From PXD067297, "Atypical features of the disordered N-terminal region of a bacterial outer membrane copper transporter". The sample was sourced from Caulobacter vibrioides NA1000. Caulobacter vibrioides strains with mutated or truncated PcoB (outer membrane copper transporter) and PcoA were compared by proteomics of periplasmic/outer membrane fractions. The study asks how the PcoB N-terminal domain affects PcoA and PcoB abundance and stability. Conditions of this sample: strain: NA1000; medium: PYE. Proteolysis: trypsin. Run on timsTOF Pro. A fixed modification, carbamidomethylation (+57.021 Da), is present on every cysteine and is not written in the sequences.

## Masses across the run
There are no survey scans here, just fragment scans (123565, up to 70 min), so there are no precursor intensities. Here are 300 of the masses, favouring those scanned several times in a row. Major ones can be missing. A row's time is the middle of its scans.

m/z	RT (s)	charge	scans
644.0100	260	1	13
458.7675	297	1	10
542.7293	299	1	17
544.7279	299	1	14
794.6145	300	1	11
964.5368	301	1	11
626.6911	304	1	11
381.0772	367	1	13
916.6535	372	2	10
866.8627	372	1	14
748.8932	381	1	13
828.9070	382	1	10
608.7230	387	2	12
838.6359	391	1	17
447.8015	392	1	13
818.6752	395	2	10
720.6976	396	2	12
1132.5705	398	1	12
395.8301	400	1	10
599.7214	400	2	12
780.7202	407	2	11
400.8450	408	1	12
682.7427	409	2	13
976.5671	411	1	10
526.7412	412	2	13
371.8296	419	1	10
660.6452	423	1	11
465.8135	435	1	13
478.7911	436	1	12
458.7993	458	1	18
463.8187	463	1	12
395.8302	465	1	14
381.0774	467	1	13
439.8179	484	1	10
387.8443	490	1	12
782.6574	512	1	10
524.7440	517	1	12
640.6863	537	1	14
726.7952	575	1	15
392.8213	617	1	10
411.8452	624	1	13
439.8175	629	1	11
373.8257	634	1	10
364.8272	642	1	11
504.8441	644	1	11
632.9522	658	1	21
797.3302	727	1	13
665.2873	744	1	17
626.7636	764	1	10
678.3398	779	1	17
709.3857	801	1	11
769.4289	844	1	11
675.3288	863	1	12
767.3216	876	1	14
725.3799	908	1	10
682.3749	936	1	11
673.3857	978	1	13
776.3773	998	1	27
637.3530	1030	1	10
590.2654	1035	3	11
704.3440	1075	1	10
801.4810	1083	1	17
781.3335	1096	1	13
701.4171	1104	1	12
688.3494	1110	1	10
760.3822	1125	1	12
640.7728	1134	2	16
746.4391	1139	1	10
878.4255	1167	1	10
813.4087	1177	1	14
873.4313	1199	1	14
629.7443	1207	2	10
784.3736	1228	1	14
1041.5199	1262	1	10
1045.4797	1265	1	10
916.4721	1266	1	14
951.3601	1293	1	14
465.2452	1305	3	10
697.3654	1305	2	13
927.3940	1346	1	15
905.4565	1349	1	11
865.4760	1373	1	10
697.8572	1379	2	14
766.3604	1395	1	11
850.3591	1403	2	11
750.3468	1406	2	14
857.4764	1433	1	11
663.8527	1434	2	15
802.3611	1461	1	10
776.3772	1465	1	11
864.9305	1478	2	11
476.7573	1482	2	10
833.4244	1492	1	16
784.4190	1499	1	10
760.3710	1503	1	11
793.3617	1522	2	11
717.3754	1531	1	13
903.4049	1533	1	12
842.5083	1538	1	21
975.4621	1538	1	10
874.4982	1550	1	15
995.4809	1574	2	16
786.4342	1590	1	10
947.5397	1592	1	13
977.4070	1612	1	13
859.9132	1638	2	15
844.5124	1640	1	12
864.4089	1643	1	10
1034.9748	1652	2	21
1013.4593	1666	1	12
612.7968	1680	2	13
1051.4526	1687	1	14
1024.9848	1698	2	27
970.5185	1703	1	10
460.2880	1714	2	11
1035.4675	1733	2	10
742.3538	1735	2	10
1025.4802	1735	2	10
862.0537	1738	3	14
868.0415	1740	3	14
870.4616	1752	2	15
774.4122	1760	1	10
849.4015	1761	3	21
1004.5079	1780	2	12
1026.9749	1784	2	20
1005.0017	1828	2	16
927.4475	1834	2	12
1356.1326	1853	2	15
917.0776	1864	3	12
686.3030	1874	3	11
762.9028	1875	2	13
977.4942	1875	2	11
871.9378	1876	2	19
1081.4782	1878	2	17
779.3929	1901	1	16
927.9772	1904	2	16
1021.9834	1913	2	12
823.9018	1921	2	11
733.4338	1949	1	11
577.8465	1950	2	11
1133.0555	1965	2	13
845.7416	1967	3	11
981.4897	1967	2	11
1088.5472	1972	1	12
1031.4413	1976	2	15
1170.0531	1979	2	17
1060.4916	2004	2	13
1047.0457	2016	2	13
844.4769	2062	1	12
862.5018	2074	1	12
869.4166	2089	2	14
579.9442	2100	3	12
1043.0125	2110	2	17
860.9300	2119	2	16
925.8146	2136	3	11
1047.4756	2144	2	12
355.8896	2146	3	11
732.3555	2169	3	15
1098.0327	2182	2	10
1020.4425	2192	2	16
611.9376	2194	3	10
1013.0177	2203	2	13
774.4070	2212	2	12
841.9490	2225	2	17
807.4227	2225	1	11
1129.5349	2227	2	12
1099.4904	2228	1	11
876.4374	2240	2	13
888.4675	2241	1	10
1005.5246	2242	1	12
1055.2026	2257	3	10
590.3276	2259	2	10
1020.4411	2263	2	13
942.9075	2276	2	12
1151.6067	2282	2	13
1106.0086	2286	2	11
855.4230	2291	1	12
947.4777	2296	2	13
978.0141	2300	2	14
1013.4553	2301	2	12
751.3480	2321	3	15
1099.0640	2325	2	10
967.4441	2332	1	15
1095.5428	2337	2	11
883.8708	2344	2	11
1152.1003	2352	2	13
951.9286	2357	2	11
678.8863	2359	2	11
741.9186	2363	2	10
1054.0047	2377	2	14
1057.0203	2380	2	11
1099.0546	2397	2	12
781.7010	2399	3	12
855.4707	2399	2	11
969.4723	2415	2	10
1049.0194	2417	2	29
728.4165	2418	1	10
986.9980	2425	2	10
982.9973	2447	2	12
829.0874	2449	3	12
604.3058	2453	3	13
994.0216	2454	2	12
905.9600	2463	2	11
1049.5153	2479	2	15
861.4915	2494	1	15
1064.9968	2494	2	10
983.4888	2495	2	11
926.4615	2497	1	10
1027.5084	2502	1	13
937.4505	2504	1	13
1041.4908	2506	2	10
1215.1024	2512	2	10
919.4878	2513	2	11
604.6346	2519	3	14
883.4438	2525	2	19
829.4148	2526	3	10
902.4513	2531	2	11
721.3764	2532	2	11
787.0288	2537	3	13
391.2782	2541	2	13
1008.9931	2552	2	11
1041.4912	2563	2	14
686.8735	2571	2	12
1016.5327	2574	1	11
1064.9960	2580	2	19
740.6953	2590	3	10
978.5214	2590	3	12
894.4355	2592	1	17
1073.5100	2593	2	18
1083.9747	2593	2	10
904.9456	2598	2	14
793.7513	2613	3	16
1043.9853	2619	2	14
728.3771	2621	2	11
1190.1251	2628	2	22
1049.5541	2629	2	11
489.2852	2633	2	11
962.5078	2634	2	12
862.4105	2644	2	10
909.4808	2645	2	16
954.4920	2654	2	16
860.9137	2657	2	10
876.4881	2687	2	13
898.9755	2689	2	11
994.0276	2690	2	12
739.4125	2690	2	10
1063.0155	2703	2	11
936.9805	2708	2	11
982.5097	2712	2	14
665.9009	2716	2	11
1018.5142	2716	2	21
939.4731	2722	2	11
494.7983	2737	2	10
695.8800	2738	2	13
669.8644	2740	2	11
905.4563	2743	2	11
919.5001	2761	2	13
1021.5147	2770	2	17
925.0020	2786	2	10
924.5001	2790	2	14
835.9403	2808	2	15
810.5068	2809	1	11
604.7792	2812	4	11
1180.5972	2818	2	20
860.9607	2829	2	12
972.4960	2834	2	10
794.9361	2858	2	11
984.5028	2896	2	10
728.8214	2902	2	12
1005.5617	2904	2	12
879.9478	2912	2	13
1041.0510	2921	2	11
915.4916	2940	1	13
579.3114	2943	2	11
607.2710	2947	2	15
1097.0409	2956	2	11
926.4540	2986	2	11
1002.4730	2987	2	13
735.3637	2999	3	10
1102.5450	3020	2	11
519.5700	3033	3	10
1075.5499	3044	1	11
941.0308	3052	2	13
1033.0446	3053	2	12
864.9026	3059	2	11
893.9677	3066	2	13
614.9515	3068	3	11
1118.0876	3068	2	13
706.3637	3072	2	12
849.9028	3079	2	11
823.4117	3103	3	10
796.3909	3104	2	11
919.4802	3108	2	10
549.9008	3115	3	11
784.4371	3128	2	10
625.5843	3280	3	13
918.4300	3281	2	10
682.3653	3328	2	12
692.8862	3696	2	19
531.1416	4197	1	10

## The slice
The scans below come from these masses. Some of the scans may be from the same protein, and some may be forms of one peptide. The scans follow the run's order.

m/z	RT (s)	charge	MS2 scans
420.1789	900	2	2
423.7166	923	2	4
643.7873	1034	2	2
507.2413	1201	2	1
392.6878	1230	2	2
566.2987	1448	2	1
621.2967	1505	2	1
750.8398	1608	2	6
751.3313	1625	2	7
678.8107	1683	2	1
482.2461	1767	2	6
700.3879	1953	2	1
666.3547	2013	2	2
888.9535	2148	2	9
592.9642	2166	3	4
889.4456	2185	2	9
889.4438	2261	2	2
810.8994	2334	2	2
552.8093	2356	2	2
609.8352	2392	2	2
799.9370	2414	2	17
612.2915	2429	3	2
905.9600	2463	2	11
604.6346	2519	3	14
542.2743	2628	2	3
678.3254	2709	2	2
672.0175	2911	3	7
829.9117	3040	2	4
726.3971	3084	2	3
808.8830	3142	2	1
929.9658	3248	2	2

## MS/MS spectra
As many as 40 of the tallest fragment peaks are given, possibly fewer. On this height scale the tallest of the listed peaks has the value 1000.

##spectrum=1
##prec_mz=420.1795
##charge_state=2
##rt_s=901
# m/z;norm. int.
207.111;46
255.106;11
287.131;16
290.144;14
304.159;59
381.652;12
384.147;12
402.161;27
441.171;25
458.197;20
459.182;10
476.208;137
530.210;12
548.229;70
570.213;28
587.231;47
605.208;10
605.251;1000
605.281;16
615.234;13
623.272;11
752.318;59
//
Ion assignments: [(605.251, "y5"), (548.229, "y4"), (304.159, "y2"), (752.318, "y6"), (587.231, "y5-H2O"), (207.111, "a2"), (402.161, "y3-NH3"), (458.197, "internal GEDR"), (287.131, "y2-NH3"), (530.210, "y4-H2O")]
ID: SFGEDRE
Confidence: 0.99
From: TonB dependent receptor (CCNA_03615, A0A0H3CDK2)

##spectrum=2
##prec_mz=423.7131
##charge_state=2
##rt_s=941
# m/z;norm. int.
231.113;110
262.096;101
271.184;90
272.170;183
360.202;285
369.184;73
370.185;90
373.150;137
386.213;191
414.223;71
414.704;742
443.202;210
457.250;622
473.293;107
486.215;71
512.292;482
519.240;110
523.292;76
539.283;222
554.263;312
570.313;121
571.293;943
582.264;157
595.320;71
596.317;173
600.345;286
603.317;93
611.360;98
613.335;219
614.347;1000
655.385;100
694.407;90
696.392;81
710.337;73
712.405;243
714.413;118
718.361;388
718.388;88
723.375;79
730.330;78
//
Ion assignments: [(571.293, "y5"), (414.704, "precursor-H2O²⁺"), (457.250, "y4"), (718.361, "y6"), (554.263, "y5-NH3"), (443.202, "b4-H2O"), (386.213, "y3"), (272.170, "y2"), (373.150, "b3-NH3"), (369.184, "y3-NH3")]
ID: QFNANPR
Confidence: 0.99
From: TonB dependent receptor (CCNA_03615, A0A0H3CDK2)

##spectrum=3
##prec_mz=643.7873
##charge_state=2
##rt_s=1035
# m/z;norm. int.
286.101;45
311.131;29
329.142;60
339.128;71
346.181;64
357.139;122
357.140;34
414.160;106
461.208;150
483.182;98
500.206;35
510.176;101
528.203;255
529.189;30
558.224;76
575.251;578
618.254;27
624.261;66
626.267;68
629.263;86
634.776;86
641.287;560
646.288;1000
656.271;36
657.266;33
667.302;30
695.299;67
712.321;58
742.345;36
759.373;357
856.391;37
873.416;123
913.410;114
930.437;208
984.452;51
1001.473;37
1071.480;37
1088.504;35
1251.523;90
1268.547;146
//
Ion assignments: [(646.288, "y6"), (575.251, "y5"), (641.287, "b7"), (759.373, "y7"), (528.203, "b6"), (930.437, "y9"), (461.208, "y4"), (873.416, "y8"), (913.410, "y9-NH3"), (414.160, "b5"), (634.776, "precursor-H2O²⁺"), (629.263, "y6-NH3"), (558.224, "y5-NH3"), (339.128, "b4-H2O"), (695.299, "b8-NH3"), (624.261, "b7-NH3"), (346.181, "y3"), (329.142, "a4"), (712.321, "b8"), (984.452, "y10-NH3"), (286.101, "b3"), (1071.480, "y11-NH3"), (856.391, "y8-NH3"), (1001.473, "y10"), (742.345, "y7-NH3"), (1088.504, "y11"), (500.206, "a6"), (357.140, "b4")]
ID: [-17.0265]-QSSAGNLANDNGR
Confidence: 0.99
From: TonB dependent receptor (CCNA_03615, A0A0H3CDK2)

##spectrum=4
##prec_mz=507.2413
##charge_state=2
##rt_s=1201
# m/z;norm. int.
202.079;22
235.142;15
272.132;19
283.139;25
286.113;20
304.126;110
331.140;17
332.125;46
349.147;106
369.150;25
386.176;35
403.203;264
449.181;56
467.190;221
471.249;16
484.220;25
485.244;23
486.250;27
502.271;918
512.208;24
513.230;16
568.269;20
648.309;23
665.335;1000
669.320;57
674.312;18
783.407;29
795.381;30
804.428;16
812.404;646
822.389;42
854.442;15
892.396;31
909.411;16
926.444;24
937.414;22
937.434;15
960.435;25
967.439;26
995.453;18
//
Ion assignments: [(665.335, "y5"), (502.271, "y4"), (812.404, "y6"), (403.203, "y3"), (349.147, "b3"), (332.125, "b3-NH3"), (386.176, "y3-NH3"), (795.381, "y6-NH3"), (484.220, "a4"), (512.208, "b4"), (926.444, "y7"), (485.244, "y4-NH3"), (648.309, "y5-NH3"), (202.079, "b2"), (272.132, "y2-NH3"), (331.140, "b3-H2O"), (909.411, "y7-NH3")]
ID: SNFYVNNR
Confidence: 0.99
From: TonB dependent receptor (CCNA_03615, A0A0H3CDK2)

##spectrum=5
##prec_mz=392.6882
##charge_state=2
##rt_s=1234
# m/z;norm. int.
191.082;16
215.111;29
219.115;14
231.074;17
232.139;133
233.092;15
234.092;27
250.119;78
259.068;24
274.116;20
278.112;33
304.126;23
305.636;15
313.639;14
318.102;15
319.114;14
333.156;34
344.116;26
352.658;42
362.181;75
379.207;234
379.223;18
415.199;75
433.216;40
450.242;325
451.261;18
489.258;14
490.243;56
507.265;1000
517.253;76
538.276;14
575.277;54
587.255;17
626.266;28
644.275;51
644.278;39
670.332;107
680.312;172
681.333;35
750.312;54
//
Ion assignments: [(507.265, "y5"), (450.242, "y4"), (379.207, "y3"), (232.139, "y2"), (670.332, "y6"), (250.119, "a2"), (362.181, "y3-NH3"), (490.243, "y5-NH3"), (433.216, "y4-NH3"), (333.156, "internal GAFG"), (278.112, "b2"), (215.111, "y2-NH3"), (318.102, "b3-NH3")]
ID: NYGAFGR
Confidence: 0.99
From: TonB dependent receptor (CCNA_03615, A0A0H3CDK2)

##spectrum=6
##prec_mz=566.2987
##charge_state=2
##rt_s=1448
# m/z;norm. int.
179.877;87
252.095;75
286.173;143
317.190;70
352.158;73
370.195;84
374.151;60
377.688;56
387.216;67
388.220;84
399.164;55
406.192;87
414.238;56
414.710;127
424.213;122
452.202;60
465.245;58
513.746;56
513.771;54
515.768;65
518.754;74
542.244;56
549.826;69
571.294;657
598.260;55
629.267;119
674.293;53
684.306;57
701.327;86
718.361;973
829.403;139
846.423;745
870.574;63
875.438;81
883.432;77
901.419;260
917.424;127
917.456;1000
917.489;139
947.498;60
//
Ion assignments: [(917.456, "y8"), (718.361, "y6"), (846.423, "y7"), (571.294, "y5"), (286.173, "b3"), (829.403, "y7-NH3"), (701.327, "y6-NH3"), (515.768, "y9²⁺"), (414.238, "b4")]
ID: TLAQFNANPR
Confidence: 0.99
From: TonB dependent receptor (CCNA_03615, A0A0H3CDK2)

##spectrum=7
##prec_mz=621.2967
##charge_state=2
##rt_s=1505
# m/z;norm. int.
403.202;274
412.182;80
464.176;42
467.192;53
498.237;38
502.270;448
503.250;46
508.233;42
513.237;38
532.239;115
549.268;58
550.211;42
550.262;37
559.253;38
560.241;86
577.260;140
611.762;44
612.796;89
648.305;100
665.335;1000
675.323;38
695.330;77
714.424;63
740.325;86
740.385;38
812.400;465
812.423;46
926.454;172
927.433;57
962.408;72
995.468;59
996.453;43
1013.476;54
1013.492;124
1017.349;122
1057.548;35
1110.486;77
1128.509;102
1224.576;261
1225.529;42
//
Compared with scan 4, the neutral mass is about 228.11 Da heavier. The peaks in common include scan 4's y3, y4, y5, y6 and y7. Shifted by that mass: that scan's b3 to 577.260 (b5 here), b4 to 740.325 (b6 here).
Ion assignments: [(665.335, "y5"), (812.400, "y6"), (502.270, "y4"), (403.202, "y3"), (926.454, "y7"), (577.260, "b5"), (1128.509, "y9"), (648.305, "y5-NH3"), (560.241, "b5-NH3"), (740.325, "b6"), (412.182, "b4-H2O"), (1110.486, "y9-H2O"), (995.468, "y8-H2O"), (549.268, "a5"), (1013.476, "y8"), (996.453, "y8-NH3"), (464.176, "internal DSNF"), (498.237, "y8-H2O²⁺"), (559.253, "b5-H2O")]
ID: LDSNFYVNNR
Confidence: 0.99
From: TonB dependent receptor (CCNA_03615, A0A0H3CDK2)

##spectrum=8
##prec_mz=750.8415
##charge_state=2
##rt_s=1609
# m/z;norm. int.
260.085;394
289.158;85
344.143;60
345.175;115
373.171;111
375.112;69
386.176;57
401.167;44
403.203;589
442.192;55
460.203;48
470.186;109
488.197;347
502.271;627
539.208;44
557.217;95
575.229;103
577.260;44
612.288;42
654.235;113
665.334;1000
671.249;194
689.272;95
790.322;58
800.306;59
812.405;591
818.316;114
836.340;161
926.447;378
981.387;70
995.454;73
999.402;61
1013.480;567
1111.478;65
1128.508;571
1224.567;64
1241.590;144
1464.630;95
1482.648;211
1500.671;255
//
Relative to scan 7, the neutral mass is about 259.09 Da heavier. Recurring here: that scan's y3, y4, y5, y6, y7, y8 and y9. Shifted by that mass: scan 7's b5 to 836.340 (b8 here), b6 to 999.402 (b9 here).
Ion assignments: [(665.334, "y5"), (502.271, "y4"), (812.405, "y6"), (403.203, "y3"), (1128.508, "y9"), (1013.480, "y8"), (260.085, "b3"), (926.447, "y7"), (488.197, "b5"), (1500.671, "precursor"), (836.340, "b8"), (1241.590, "y10"), (345.175, "a4"), (373.171, "b4"), (470.186, "b5-H2O"), (575.229, "b6"), (557.217, "b6-H2O"), (689.272, "b7"), (289.158, "y2"), (981.387, "b9-H2O"), (1111.478, "y9-NH3"), (1224.567, "y10-NH3"), (999.402, "b9"), (344.143, "internal DLD"), (386.176, "y3-NH3"), (460.203, "a5"), (401.167, "internal GDLD"), (612.288, "y10-H2O²⁺")]
ID: SGDLDSNFYVNNR
Confidence: 0.99
From: TonB dependent receptor (CCNA_03615, A0A0H3CDK2)

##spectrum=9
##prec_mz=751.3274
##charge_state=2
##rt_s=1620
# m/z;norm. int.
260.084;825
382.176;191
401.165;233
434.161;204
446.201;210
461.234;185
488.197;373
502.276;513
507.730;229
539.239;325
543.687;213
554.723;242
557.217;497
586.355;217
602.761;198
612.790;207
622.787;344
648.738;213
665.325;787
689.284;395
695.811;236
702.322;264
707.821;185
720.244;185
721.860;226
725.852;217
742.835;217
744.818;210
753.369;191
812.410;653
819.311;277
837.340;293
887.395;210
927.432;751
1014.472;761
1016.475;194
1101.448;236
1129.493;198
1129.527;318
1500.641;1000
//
Relative to scan 8, the neutral mass is about 0.97 Da heavier. The peaks in common include that scan's b3, b5, y4, y5 and y6. Shifted by that mass: scan 8's y7 to 927.432, y8 to 1014.472, y9 to 1129.493.
Ion assignments: [(260.084, "b3"), (665.325, "y5"), (1014.472, "y8"), (927.432, "y7"), (812.410, "y6"), (502.276, "y4"), (557.217, "b6-H2O"), (488.197, "b5"), (837.340, "b8"), (819.311, "b8-H2O"), (401.165, "internal GDLD"), (507.730, "y8²⁺"), (612.790, "y10-H2O²⁺"), (1129.493, "y9"), (707.821, "y12²⁺")]
ID: SGDLDSN[+0.9840]FYVNNR
Confidence: 0.99
From: TonB dependent receptor (CCNA_03615, A0A0H3CDK2)

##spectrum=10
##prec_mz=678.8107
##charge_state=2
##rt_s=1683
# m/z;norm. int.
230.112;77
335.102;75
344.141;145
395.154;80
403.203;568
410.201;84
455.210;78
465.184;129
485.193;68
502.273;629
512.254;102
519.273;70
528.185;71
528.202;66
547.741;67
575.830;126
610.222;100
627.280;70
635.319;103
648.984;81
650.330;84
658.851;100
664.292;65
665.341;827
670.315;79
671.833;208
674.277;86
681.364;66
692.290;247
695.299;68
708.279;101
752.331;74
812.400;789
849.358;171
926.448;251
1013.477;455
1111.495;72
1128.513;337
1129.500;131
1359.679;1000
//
Compared with scan 7, this peptide measures about 115.03 Da heavier. Recurring here: that scan's y3, y4, y5, y6, y7, y8 and y9. Shifted by that mass: that scan's b5 to 692.290 (b6 here).
Ion assignments: [(665.341, "y5"), (812.400, "y6"), (502.273, "y4"), (403.203, "y3"), (1013.477, "y8"), (1128.513, "y9"), (926.448, "y7"), (692.290, "b6"), (344.141, "b3"), (674.277, "b6-H2O"), (455.210, "y7-NH3²⁺"), (1111.495, "y9-NH3"), (528.202, "b5-NH3"), (664.292, "a6")]
ID: DLDSNFYVNNR
Confidence: 0.99
From: TonB dependent receptor (CCNA_03615, A0A0H3CDK2)

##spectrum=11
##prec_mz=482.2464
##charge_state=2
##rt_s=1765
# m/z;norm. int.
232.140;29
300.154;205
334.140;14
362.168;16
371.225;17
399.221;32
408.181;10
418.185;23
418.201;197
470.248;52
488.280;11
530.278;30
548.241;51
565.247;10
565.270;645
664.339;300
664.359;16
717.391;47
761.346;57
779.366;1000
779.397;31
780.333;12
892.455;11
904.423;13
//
Ion assignments: [(779.366, "y7"), (565.270, "y5"), (664.339, "y6"), (300.154, "b3"), (418.201, "y4"), (548.241, "y5-NH3"), (399.221, "b4"), (232.140, "y2"), (371.225, "a4"), (362.168, "internal DVF"), (334.140, "internal FGE"), (892.455, "y8")]
ID: AIDVFGEGR
Confidence: 0.99
From: TonB dependent receptor (CCNA_03615, A0A0H3CDK2)

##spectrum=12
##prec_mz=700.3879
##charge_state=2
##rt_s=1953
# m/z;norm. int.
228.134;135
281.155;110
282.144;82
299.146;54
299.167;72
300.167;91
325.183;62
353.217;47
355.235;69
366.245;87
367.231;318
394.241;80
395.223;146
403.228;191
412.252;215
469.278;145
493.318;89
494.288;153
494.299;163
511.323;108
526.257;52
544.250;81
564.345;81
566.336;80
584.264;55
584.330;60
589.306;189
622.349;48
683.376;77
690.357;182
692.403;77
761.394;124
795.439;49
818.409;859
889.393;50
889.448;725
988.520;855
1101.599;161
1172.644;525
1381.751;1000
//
Ion assignments: [(818.409, "y8"), (988.520, "y10"), (889.448, "y9"), (1172.644, "y12"), (412.252, "b4"), (403.228, "y4"), (589.306, "y5"), (690.357, "y6"), (494.299, "b5-NH3"), (1101.599, "y11"), (395.223, "b4-NH3"), (228.134, "b2"), (761.394, "y7"), (281.155, "b3-H2O"), (511.323, "b5"), (493.318, "b5-H2O"), (282.144, "b3-NH3"), (564.345, "b6-H2O"), (394.241, "b4-H2O"), (692.403, "b8-H2O"), (299.167, "b3"), (355.235, "internal AIVA"), (622.349, "b7-NH3")]
ID: QVAIVAGATWGQAK
Confidence: 0.99
From: TonB dependent receptor (CCNA_03615, A0A0H3CDK2)

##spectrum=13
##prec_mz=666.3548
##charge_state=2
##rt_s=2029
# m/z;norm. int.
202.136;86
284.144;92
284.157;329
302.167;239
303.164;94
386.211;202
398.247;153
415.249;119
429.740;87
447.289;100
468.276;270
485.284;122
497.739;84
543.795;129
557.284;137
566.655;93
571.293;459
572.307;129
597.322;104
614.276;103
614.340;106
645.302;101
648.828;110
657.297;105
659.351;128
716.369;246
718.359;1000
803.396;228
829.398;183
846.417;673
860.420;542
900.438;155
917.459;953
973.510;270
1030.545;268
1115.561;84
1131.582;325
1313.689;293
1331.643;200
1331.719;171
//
Against scan 6, this peptide measures about 200.11 Da heavier. Recurring here: that scan's y5, y6, y7 and y8. Shifted by that mass: scan 6's b4 to 614.340 (b6 here).
Ion assignments: [(718.359, "y6"), (917.459, "y8"), (846.417, "y7"), (571.293, "y5"), (284.157, "b3-H2O"), (1131.582, "y10"), (468.276, "b5-H2O"), (1030.545, "y9"), (302.167, "b3"), (386.211, "y3"), (829.398, "y7-NH3"), (900.438, "y8-NH3"), (557.284, "y10-H2O²⁺"), (415.249, "b4"), (614.340, "b6"), (597.322, "b6-NH3")]
ID: SLTLAQFNANPR
Confidence: 0.99
From: TonB dependent receptor (CCNA_03615, A0A0H3CDK2)

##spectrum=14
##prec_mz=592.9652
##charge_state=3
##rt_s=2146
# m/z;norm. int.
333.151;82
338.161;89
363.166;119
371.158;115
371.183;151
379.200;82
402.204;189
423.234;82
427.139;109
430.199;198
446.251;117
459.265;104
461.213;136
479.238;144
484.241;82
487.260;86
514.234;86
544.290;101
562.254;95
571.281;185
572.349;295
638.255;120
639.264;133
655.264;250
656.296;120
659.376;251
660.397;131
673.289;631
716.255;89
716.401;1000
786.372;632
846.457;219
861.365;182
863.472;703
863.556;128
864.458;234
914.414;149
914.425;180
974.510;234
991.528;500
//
Ion assignments: [(716.401, "y7"), (863.472, "y8"), (786.372, "b7"), (673.289, "b6"), (991.528, "y9"), (572.349, "y5"), (659.376, "y6"), (974.510, "y9-NH3"), (914.425, "b8"), (459.265, "y4"), (544.290, "y10-NH3²⁺"), (487.260, "y9-H2O²⁺"), (423.234, "y8-H2O²⁺")]
ID: SQSQQNIQFGSLNIGR
Confidence: 0.90
From: TonB dependent receptor (CCNA_03615, A0A0H3CDK2)

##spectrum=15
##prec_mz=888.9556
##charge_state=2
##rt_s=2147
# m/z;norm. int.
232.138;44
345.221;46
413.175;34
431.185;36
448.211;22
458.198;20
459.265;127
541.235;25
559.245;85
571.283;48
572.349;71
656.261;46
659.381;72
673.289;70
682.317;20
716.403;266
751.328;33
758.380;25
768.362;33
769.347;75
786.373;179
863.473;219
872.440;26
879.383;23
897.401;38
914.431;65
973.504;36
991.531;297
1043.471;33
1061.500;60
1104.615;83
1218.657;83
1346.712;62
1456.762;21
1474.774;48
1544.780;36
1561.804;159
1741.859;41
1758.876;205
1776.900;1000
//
The same neutral mass as scan 14, in a different charge state and at about the same time. The peaks in common include that scan's b7, b8, y4, y5, y6, y7, y8 and y9.
Ion assignments: [(1776.900, "precursor"), (991.531, "y9"), (716.403, "y7"), (863.473, "y8"), (786.373, "b7"), (1561.804, "y14"), (459.265, "y4"), (559.245, "b5"), (1218.657, "y11"), (1104.615, "y10"), (769.347, "b7-NH3"), (659.381, "y6"), (572.349, "y5"), (673.289, "b6"), (914.431, "b8"), (1346.712, "y12"), (1061.500, "b9"), (1474.774, "y13"), (656.261, "b6-NH3"), (345.221, "y3"), (232.138, "y2"), (897.401, "b8-NH3"), (431.185, "b4"), (1544.780, "y14-NH3"), (413.175, "b4-H2O"), (768.362, "b7-H2O"), (758.380, "a7"), (541.235, "b5-H2O"), (1456.762, "y13-H2O"), (458.198, "internal SQQN")]
ID: SQSQQNIQFGSLNIGR
Confidence: 0.99
From: TonB dependent receptor (CCNA_03615, A0A0H3CDK2)

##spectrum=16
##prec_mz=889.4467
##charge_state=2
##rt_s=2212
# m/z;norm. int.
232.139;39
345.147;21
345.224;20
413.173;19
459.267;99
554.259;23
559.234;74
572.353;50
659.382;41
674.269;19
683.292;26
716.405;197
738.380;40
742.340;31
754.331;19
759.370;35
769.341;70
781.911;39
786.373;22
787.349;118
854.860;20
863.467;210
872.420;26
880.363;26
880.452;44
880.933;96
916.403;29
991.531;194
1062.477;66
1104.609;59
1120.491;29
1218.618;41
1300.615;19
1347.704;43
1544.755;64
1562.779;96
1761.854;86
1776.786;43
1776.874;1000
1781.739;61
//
Relative to scan 15, this peptide measures about 0.98 Da heavier. Recurring here: that scan's y3, y4, y5, y6, y7, y8, y9 and y10. Shifted by that mass: scan 15's b6 to 674.269, b7 to 787.349, b9 to 1062.477, y12 to 1347.704, y14 to 1562.779.
Ion assignments: [(863.467, "y8"), (716.405, "y7"), (991.531, "y9"), (787.349, "b7"), (459.267, "y4"), (1562.779, "y14"), (880.933, "precursor-NH3²⁺"), (769.341, "b7-H2O"), (1062.477, "b9"), (1544.755, "y14-H2O"), (1104.609, "y10"), (572.353, "y5"), (880.452, "precursor-H2O²⁺"), (1347.704, "y12"), (659.382, "y6"), (738.380, "y13²⁺"), (781.911, "y14²⁺"), (232.139, "y2"), (345.224, "y3"), (413.173, "b4-H2O"), (674.269, "b6")]
ID: SQSQQN[+0.9840]IQFGSLNIGR
Confidence: 0.80
Other contenders: SQSQQ[+0.9840]NIQFGSLNIGR (0.20)
From: TonB dependent receptor (CCNA_03615, A0A0H3CDK2)

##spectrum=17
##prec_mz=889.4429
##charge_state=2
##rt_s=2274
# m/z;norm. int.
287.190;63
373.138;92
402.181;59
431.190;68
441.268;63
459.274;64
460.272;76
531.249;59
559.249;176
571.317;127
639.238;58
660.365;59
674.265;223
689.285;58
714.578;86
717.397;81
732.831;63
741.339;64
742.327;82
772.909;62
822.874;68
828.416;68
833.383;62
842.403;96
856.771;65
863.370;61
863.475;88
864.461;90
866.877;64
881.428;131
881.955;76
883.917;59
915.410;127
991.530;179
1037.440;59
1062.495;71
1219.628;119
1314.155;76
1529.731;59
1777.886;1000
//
Against scan 15, the neutral mass is about 0.97 Da heavier. The peaks in common include scan 15's b4, b5, y4, y8 and y9. Moved by the same mass: scan 15's b6 to 674.265, b8 to 915.410, b9 to 1062.495, y11 to 1219.628.
Ion assignments: [(1777.886, "precursor"), (674.265, "b6"), (991.530, "y9"), (559.249, "b5"), (915.410, "b8"), (1219.628, "y11"), (863.475, "y8"), (1062.495, "b9"), (431.190, "b4"), (459.274, "y4"), (772.909, "y14-H2O²⁺"), (531.249, "a5"), (1529.731, "b14-NH3")]
ID: SQSQQN[+0.9840]IQFGSLNIGR
Confidence: 0.90
From: TonB dependent receptor (CCNA_03615, A0A0H3CDK2)

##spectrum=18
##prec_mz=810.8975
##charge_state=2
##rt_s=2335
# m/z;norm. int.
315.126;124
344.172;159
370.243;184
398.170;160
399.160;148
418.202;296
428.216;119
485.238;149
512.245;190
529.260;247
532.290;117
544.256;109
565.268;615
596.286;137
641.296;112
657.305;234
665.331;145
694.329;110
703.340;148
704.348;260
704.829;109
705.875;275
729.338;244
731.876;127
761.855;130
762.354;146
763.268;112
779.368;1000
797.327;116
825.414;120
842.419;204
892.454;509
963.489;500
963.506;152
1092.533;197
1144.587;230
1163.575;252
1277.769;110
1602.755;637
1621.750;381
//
Relative to scan 11, the neutral mass is about 657.30 Da heavier. Shared peaks include that scan's y4, y5, y7 and y8.
Ion assignments: [(779.368, "y7"), (565.268, "y5"), (892.454, "y8"), (963.489, "y9"), (418.202, "y4"), (1163.575, "y11"), (529.260, "b5"), (729.338, "b7"), (842.419, "b8"), (1092.533, "y10"), (512.245, "b5-NH3"), (762.354, "y7-NH3"), (825.414, "b8-NH3"), (428.216, "internal LQ[+0.9840]NA")]
ID: TLQ[+0.9840]NAEAIDVFGEGR
Confidence: 0.65
Other contenders: TLQN[+0.9840]AEAIDVFGEGR (0.20)
From: TonB dependent receptor (CCNA_03615, A0A0H3CDK2)

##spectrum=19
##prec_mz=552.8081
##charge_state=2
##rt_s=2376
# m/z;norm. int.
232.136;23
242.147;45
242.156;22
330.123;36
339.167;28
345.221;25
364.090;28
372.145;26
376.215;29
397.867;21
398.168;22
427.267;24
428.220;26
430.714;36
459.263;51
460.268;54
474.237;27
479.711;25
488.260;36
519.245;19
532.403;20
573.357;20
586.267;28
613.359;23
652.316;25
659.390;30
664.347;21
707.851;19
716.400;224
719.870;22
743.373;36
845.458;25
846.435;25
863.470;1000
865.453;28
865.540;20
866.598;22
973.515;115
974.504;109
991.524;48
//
Against scan 14, this peptide measures about 672.27 Da lighter. Recurring here: scan 14's y4, y7, y8 and y9. Moved by the same mass: that scan's b8 to 242.147 (b2 here).
Ion assignments: [(863.470, "y8"), (716.400, "y7"), (973.515, "y9-H2O"), (974.504, "y9-NH3"), (459.263, "y4"), (991.524, "y9"), (242.147, "b2"), (743.373, "b7-NH3"), (428.220, "b4-H2O"), (845.458, "y8-H2O"), (345.221, "y3"), (846.435, "y8-NH3"), (232.136, "y2")]
ID: IQFGSLNIGR
Confidence: 0.99
From: TonB dependent receptor (CCNA_03615, A0A0H3CDK2)

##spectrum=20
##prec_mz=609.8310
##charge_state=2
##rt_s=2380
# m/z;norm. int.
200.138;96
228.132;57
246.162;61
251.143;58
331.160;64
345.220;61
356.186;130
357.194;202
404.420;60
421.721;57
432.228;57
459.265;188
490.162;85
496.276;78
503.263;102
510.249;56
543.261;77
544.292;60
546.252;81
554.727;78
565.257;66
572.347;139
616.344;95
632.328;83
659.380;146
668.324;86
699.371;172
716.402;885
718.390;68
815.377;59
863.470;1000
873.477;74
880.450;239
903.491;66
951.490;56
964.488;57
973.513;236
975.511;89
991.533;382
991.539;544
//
Relative to scan 19, the neutral mass is about 114.05 Da heavier. Recurring here: that scan's y3, y4, y7, y8 and y9. Moved by the same mass: that scan's b2 to 356.186 (b3 here).
Ion assignments: [(863.470, "y8"), (716.402, "y7"), (991.533, "y9"), (973.513, "y9-H2O"), (459.265, "y4"), (699.371, "y7-NH3"), (659.380, "y6"), (572.347, "y5"), (356.186, "b3"), (503.263, "b4"), (200.138, "a2"), (496.276, "y9²⁺"), (543.261, "b5-NH3"), (345.220, "y3"), (544.292, "y10-NH3²⁺"), (228.132, "b2")]
ID: NIQFGSLNIGR
Confidence: 0.99
From: TonB dependent receptor (CCNA_03615, A0A0H3CDK2)

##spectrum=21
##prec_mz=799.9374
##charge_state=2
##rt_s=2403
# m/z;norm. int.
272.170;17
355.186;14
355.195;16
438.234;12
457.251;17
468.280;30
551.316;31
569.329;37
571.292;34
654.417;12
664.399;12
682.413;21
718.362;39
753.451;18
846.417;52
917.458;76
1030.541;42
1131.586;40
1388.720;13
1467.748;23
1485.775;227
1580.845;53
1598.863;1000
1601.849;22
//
Against scan 13, this peptide measures about 267.17 Da heavier. Recurring here: scan 13's y5, y6, y7, y8, y9 and y10. Shifted by that mass: that scan's b3 to 569.329 (b6 here), b4 to 682.413 (b7 here).
Ion assignments: [(1598.863, "precursor"), (1485.775, "y14"), (917.458, "y8"), (846.417, "y7"), (1030.541, "y9"), (1131.586, "y10"), (718.362, "y6"), (569.329, "b6"), (571.292, "y5"), (551.316, "b6-H2O"), (468.280, "b5"), (1467.748, "y14-H2O"), (682.413, "b7"), (753.451, "b8"), (272.170, "y2"), (457.251, "y4"), (355.195, "b4"), (1388.720, "y13"), (664.399, "b7-H2O"), (654.417, "a7")]
ID: IPGSLTLAQFNANPR
Confidence: 0.99
From: TonB dependent receptor (CCNA_03615, A0A0H3CDK2)

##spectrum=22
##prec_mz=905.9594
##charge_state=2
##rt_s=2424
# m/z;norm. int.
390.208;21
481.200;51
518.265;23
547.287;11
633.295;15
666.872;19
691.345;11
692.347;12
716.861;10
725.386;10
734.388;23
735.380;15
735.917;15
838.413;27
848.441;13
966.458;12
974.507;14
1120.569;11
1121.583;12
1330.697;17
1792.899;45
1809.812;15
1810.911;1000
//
Ion assignments: [(1810.911, "precursor"), (481.200, "b4"), (838.413, "b7"), (734.388, "y12²⁺"), (518.265, "y4"), (390.208, "y3"), (1330.697, "y11"), (633.295, "y5"), (848.441, "y14²⁺"), (966.458, "b8"), (1120.569, "y9"), (691.345, "b6"), (725.386, "y12-H2O²⁺")]
ID: DLDHPIFQVIDQQSR
Confidence: 0.99
From: TonB dependent receptor (CCNA_03615, A0A0H3CDK2)

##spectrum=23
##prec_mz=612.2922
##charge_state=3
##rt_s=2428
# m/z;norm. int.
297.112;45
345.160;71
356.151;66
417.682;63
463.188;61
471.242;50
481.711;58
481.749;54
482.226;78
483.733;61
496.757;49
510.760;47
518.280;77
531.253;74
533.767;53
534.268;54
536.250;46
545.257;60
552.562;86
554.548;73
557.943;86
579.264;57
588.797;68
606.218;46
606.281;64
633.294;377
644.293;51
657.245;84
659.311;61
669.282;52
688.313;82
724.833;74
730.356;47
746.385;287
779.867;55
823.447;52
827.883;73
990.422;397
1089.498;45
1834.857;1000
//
Ion assignments: [(990.422, "b8"), (633.294, "y5"), (746.385, "y6"), (518.280, "y4"), (606.281, "precursor-H2O³⁺"), (659.311, "b11²⁺"), (545.257, "b9²⁺"), (536.250, "b9-H2O²⁺"), (1089.498, "b9")]
ID: DLDHPIFQVIDQQSR plus an aluminium ion in place of three protons (+23.958 Da), site not determined
Confidence: 0.40
From: TonB dependent receptor (CCNA_03615, A0A0H3CDK2), if the peptide is right

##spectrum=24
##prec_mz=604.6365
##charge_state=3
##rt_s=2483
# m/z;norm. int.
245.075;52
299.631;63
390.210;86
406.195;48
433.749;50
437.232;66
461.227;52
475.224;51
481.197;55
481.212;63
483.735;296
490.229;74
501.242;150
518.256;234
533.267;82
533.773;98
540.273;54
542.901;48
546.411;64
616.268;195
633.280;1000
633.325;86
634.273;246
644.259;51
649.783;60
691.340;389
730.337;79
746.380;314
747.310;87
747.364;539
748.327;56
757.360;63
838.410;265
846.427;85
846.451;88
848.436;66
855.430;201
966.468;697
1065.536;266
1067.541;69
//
Against scan 22, this peptide measures about 0.98 Da heavier. Recurring here: that scan's b4, b6, b7, b8 and y3. Moved by the same mass: scan 22's y5 to 634.273.
Ion assignments: [(966.468, "b8"), (747.364, "y6"), (691.340, "b6"), (483.735, "b8²⁺"), (1065.536, "b9"), (838.410, "b7"), (634.273, "y5"), (616.268, "y5-H2O"), (501.242, "y4-H2O"), (533.773, "b9²⁺ 13C"), (390.210, "y3"), (846.427, "y7"), (533.267, "b9²⁺"), (730.337, "y6-NH3"), (481.197, "b4"), (245.075, "internal DQ[+0.9840]"), (475.224, "b8-NH3²⁺")]
ID: DLDHPIFQVIDQ[+0.9840]QSR
Confidence: 0.85
Other contenders: DLDHPIFQVIDQQ[+0.9840]SR (0.05)
From: TonB dependent receptor (CCNA_03615, A0A0H3CDK2)

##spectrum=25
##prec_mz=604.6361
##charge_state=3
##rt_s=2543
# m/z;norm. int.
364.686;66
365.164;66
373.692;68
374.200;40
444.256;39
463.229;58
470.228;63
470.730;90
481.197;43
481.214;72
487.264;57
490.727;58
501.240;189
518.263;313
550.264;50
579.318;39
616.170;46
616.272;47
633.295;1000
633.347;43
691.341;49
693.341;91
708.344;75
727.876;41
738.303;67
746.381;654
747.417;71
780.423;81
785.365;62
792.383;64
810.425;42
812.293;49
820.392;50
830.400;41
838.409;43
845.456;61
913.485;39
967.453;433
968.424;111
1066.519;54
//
Same precursor as scan 24. A modification may sit on another residue here, which would move the fragments between the two sites. The peaks in common include that scan's b4, b6 and b7.
Ion assignments: [(633.295, "y5"), (746.381, "y6"), (967.453, "b8"), (518.263, "y4"), (501.240, "y4-NH3"), (373.692, "y6²⁺"), (364.686, "y6-H2O²⁺"), (792.383, "y13²⁺"), (845.456, "y7"), (463.229, "internal LDHP"), (1066.519, "b9"), (820.392, "b7-H2O"), (691.341, "b6"), (616.272, "y5-NH3"), (481.197, "b4"), (838.409, "b7")]
ID: DLDHPIFQ[+0.9840]VIDQQSR
Confidence: 0.98
From: TonB dependent receptor (CCNA_03615, A0A0H3CDK2)

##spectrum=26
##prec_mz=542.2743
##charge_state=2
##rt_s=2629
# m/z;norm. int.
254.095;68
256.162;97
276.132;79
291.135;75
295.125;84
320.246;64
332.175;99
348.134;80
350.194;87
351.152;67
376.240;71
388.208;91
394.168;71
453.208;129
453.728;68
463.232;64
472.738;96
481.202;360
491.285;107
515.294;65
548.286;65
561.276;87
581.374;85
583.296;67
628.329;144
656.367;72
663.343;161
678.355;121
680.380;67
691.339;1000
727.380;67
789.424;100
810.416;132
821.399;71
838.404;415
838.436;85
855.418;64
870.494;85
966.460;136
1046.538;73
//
Compared with scan 22, this peptide measures about 727.37 Da lighter. Recurring here: that scan's b4, b6, b7 and b8.
Ion assignments: [(691.339, "b6"), (838.404, "b7"), (481.202, "b4"), (663.343, "a6"), (966.460, "b8"), (810.416, "a7"), (453.208, "a4"), (463.232, "internal LDHP")]
ID: DLDHPIFQV
Confidence: 0.90
From: TonB dependent receptor (CCNA_03615, A0A0H3CDK2)

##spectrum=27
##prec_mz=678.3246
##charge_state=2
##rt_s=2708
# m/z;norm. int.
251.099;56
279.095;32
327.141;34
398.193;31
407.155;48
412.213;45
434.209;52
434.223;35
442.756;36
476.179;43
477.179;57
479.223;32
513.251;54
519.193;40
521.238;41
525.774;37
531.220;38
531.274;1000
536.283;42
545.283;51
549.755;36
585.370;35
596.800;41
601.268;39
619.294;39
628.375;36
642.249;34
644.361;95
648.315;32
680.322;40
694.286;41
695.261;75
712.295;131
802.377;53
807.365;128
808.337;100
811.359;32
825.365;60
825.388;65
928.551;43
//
Ion assignments: [(531.274, "y6"), (712.295, "b6"), (807.365, "b7-H2O"), (808.337, "b7-NH3"), (644.361, "y7"), (695.261, "b6-NH3"), (825.388, "b7"), (251.099, "a2"), (407.155, "b3"), (476.179, "b4-H2O"), (694.286, "b6-H2O"), (434.223, "y5"), (279.095, "b2")]
ID: DYQSFAIPGVAST
Confidence: 0.90
From: TonB dependent receptor (CCNA_03615, A0A0H3CDK2)

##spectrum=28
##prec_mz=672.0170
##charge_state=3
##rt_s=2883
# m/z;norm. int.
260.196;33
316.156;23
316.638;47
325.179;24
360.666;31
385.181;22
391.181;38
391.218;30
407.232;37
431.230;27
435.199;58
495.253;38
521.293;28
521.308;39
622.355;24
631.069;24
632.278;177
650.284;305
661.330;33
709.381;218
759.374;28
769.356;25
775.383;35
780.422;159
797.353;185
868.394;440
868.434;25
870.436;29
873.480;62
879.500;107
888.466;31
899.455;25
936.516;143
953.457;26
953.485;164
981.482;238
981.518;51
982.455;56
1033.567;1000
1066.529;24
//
Ion assignments: [(1033.567, "y10"), (868.394, "b7"), (650.284, "b5"), (981.482, "b8"), (709.381, "y6"), (797.353, "b6"), (632.278, "b5-H2O"), (953.485, "a8"), (780.422, "y7"), (936.516, "y9"), (879.500, "y8"), (435.199, "b3"), (316.638, "b5-H2O²⁺"), (521.308, "y4"), (260.196, "y2"), (622.355, "y5")]
ID: RDYQSFAIPGVASTFNLK
Confidence: 0.99
From: TonB dependent receptor (CCNA_03615, A0A0H3CDK2)

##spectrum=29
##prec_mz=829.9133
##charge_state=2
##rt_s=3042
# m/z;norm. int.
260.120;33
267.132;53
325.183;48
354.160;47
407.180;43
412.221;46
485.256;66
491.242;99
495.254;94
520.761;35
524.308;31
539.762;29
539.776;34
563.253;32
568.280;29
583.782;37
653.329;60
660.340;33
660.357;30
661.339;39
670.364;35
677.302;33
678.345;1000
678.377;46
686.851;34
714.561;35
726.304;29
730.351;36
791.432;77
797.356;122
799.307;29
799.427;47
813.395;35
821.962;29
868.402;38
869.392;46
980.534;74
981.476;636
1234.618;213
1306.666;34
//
Compared with scan 28, this peptide measures about 355.22 Da lighter. The peaks in common include that scan's b6, b7 and b8. Moved by the same mass: that scan's y5 to 267.132 (y2 here), y6 to 354.160 (y3 here), y10 to 678.345 (y7 here).
Ion assignments: [(678.345, "y7"), (981.476, "b8"), (1234.618, "b11"), (797.356, "b6"), (491.242, "b8²⁺"), (791.432, "y8"), (653.329, "b12²⁺"), (267.132, "y2"), (354.160, "y3"), (412.221, "internal PGVAS"), (868.402, "b7"), (539.776, "b9²⁺"), (660.340, "y7-H2O"), (563.253, "b4"), (568.280, "b10²⁺")]
ID: RDYQSFAIPGVASTF
Confidence: 0.99
From: TonB dependent receptor (CCNA_03615, A0A0H3CDK2)

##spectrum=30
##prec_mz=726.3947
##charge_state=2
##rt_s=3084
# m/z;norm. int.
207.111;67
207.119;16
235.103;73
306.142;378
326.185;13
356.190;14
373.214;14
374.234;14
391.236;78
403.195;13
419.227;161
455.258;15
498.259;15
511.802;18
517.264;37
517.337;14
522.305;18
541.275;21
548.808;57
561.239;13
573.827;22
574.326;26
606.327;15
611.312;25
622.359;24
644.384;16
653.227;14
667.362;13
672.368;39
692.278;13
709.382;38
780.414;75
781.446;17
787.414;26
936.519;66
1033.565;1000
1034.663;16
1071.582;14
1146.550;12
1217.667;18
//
Relative to scan 28, this peptide measures about 562.25 Da lighter. The peaks in common include that scan's y5, y6, y7, y9 and y10. Moved by the same mass: scan 28's b6 to 235.103 (b2 here), b7 to 306.142 (b3 here), b8 to 419.227 (b4 here).
Ion assignments: [(1033.565, "y10"), (306.142, "b3"), (419.227, "b4"), (780.414, "y7"), (235.103, "b2"), (207.111, "a2"), (936.519, "y9"), (672.368, "b7"), (709.382, "y6"), (574.326, "y11²⁺ 13C"), (622.359, "y5"), (573.827, "y11²⁺"), (1217.667, "y12"), (498.259, "b5-H2O"), (374.234, "y3")]
ID: SFAIPGVASTFNLK
Confidence: 0.99
From: TonB dependent receptor (CCNA_03615, A0A0H3CDK2)

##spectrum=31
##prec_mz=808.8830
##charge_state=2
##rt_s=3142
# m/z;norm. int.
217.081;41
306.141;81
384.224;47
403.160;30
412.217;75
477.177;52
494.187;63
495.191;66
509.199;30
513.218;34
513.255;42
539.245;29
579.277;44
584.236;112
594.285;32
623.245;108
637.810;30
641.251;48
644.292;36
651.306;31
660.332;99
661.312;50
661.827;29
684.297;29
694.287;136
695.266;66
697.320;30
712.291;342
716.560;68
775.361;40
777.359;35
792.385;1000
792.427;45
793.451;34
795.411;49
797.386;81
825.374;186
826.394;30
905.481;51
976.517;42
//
Relative to scan 27, this peptide measures about 261.12 Da heavier. The peaks in common include that scan's b6 and b7. Shifted by that mass: scan 27's y6 to 792.385 (y8 here).
Ion assignments: [(792.385, "y8"), (712.291, "b6"), (825.374, "b7"), (694.287, "b6-H2O"), (623.245, "b5-H2O"), (412.217, "internal PGVAS"), (695.266, "b6-NH3"), (494.187, "b4"), (641.251, "b5"), (976.517, "y10"), (775.361, "y8-NH3"), (539.245, "y5"), (684.297, "a6")]
ID: DYQSFAIPGVASTFN
Confidence: 0.90
From: TonB dependent receptor (CCNA_03615, A0A0H3CDK2)

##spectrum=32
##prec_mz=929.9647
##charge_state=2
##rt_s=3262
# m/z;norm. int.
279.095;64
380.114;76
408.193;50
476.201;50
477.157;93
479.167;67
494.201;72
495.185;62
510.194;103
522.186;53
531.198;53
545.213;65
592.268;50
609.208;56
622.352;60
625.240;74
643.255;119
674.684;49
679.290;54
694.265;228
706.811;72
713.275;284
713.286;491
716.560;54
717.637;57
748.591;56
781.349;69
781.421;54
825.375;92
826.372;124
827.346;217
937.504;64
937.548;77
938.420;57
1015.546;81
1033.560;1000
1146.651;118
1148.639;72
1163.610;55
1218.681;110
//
Compared with scan 28, the neutral mass is about 155.11 Da lighter. Recurring here: that scan's y5 and y10. Shifted by that mass: scan 28's b7 to 713.275 (b6 here).
Ion assignments: [(1033.560, "y10"), (713.275, "b6"), (1146.651, "y11"), (477.157, "b4-H2O"), (1015.546, "y10-H2O"), (279.095, "b2"), (622.352, "y5")]
ID: DYQ[+0.9840]SFAIPGVASTFNLK
Confidence: 0.75
From: TonB dependent receptor (CCNA_03615, A0A0H3CDK2), if the peptide is right

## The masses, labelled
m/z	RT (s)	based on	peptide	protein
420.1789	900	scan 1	SFGEDRE	TonB dependent receptor (A0A0H3CDK2)
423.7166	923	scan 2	QFNANPR	TonB dependent receptor (A0A0H3CDK2)
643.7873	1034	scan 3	[-17.0265]-QSSAGNLANDNGR	TonB dependent receptor (A0A0H3CDK2)
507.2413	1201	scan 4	SNFYVNNR	TonB dependent receptor (A0A0H3CDK2)
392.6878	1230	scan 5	NYGAFGR	TonB dependent receptor (A0A0H3CDK2)
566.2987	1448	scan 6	TLAQFNANPR	TonB dependent receptor (A0A0H3CDK2)
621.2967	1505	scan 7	LDSNFYVNNR	TonB dependent receptor (A0A0H3CDK2)
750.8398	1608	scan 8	SGDLDSNFYVNNR	TonB dependent receptor (A0A0H3CDK2)
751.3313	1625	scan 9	SGDLDSN[+0.9840]FYVNNR	TonB dependent receptor (A0A0H3CDK2)
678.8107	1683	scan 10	DLDSNFYVNNR	TonB dependent receptor (A0A0H3CDK2)
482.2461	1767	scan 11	AIDVFGEGR	TonB dependent receptor (A0A0H3CDK2)
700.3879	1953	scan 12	QVAIVAGATWGQAK	TonB dependent receptor (A0A0H3CDK2)
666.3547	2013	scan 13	SLTLAQFNANPR	TonB dependent receptor (A0A0H3CDK2)
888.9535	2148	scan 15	SQSQQNIQFGSLNIGR	TonB dependent receptor (A0A0H3CDK2)
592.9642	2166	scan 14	SQSQQNIQFGSLNIGR	TonB dependent receptor (A0A0H3CDK2)
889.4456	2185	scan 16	SQSQQN[+0.9840]IQFGSLNIGR (site uncertain)	TonB dependent receptor (A0A0H3CDK2)
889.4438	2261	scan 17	SQSQQN[+0.9840]IQFGSLNIGR	TonB dependent receptor (A0A0H3CDK2)
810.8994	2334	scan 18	TLQ[+0.9840]NAEAIDVFGEGR (site uncertain)	TonB dependent receptor (A0A0H3CDK2)
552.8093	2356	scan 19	IQFGSLNIGR	TonB dependent receptor (A0A0H3CDK2)
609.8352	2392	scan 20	NIQFGSLNIGR	TonB dependent receptor (A0A0H3CDK2)
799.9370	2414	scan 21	IPGSLTLAQFNANPR	TonB dependent receptor (A0A0H3CDK2)
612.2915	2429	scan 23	DLDHPIFQVIDQQSR with an aluminium ion in place of three protons (+23.958 Da); the site is not settled (only a guess)	TonB dependent receptor (A0A0H3CDK2), if the peptide is right
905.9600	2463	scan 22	DLDHPIFQVIDQQSR	TonB dependent receptor (A0A0H3CDK2)
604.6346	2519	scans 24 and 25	DLDHPIFQ[+0.9840]VIDQQSR	TonB dependent receptor (A0A0H3CDK2)
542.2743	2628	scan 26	DLDHPIFQV	TonB dependent receptor (A0A0H3CDK2)
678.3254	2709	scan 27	DYQSFAIPGVAST	TonB dependent receptor (A0A0H3CDK2)
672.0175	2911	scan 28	RDYQSFAIPGVASTFNLK	TonB dependent receptor (A0A0H3CDK2)
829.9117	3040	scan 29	RDYQSFAIPGVASTF	TonB dependent receptor (A0A0H3CDK2)
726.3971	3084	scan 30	SFAIPGVASTFNLK	TonB dependent receptor (A0A0H3CDK2)
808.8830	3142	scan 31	DYQSFAIPGVASTFN	TonB dependent receptor (A0A0H3CDK2)
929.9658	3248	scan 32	DYQ[+0.9840]SFAIPGVASTFNLK (uncertain)	TonB dependent receptor (A0A0H3CDK2), if the peptide is right

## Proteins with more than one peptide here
- Scans 1, 2, 3, 4, 5, 6, 7, 8, 9, 10, 11, 12, 13, 14, 15, 16, 17, 18, 19, 20, 21, 22, 24, 25, 26, 27, 28, 29, 30 and 31: 24 peptides of TonB dependent receptor (CCNA_03615, A0A0H3CDK2). These scans cover residues 224-246, 260-287, 318-339, 361-373, 383-397 and 403-434 of its 686 residues. Scans 23 and 32 may belong here too.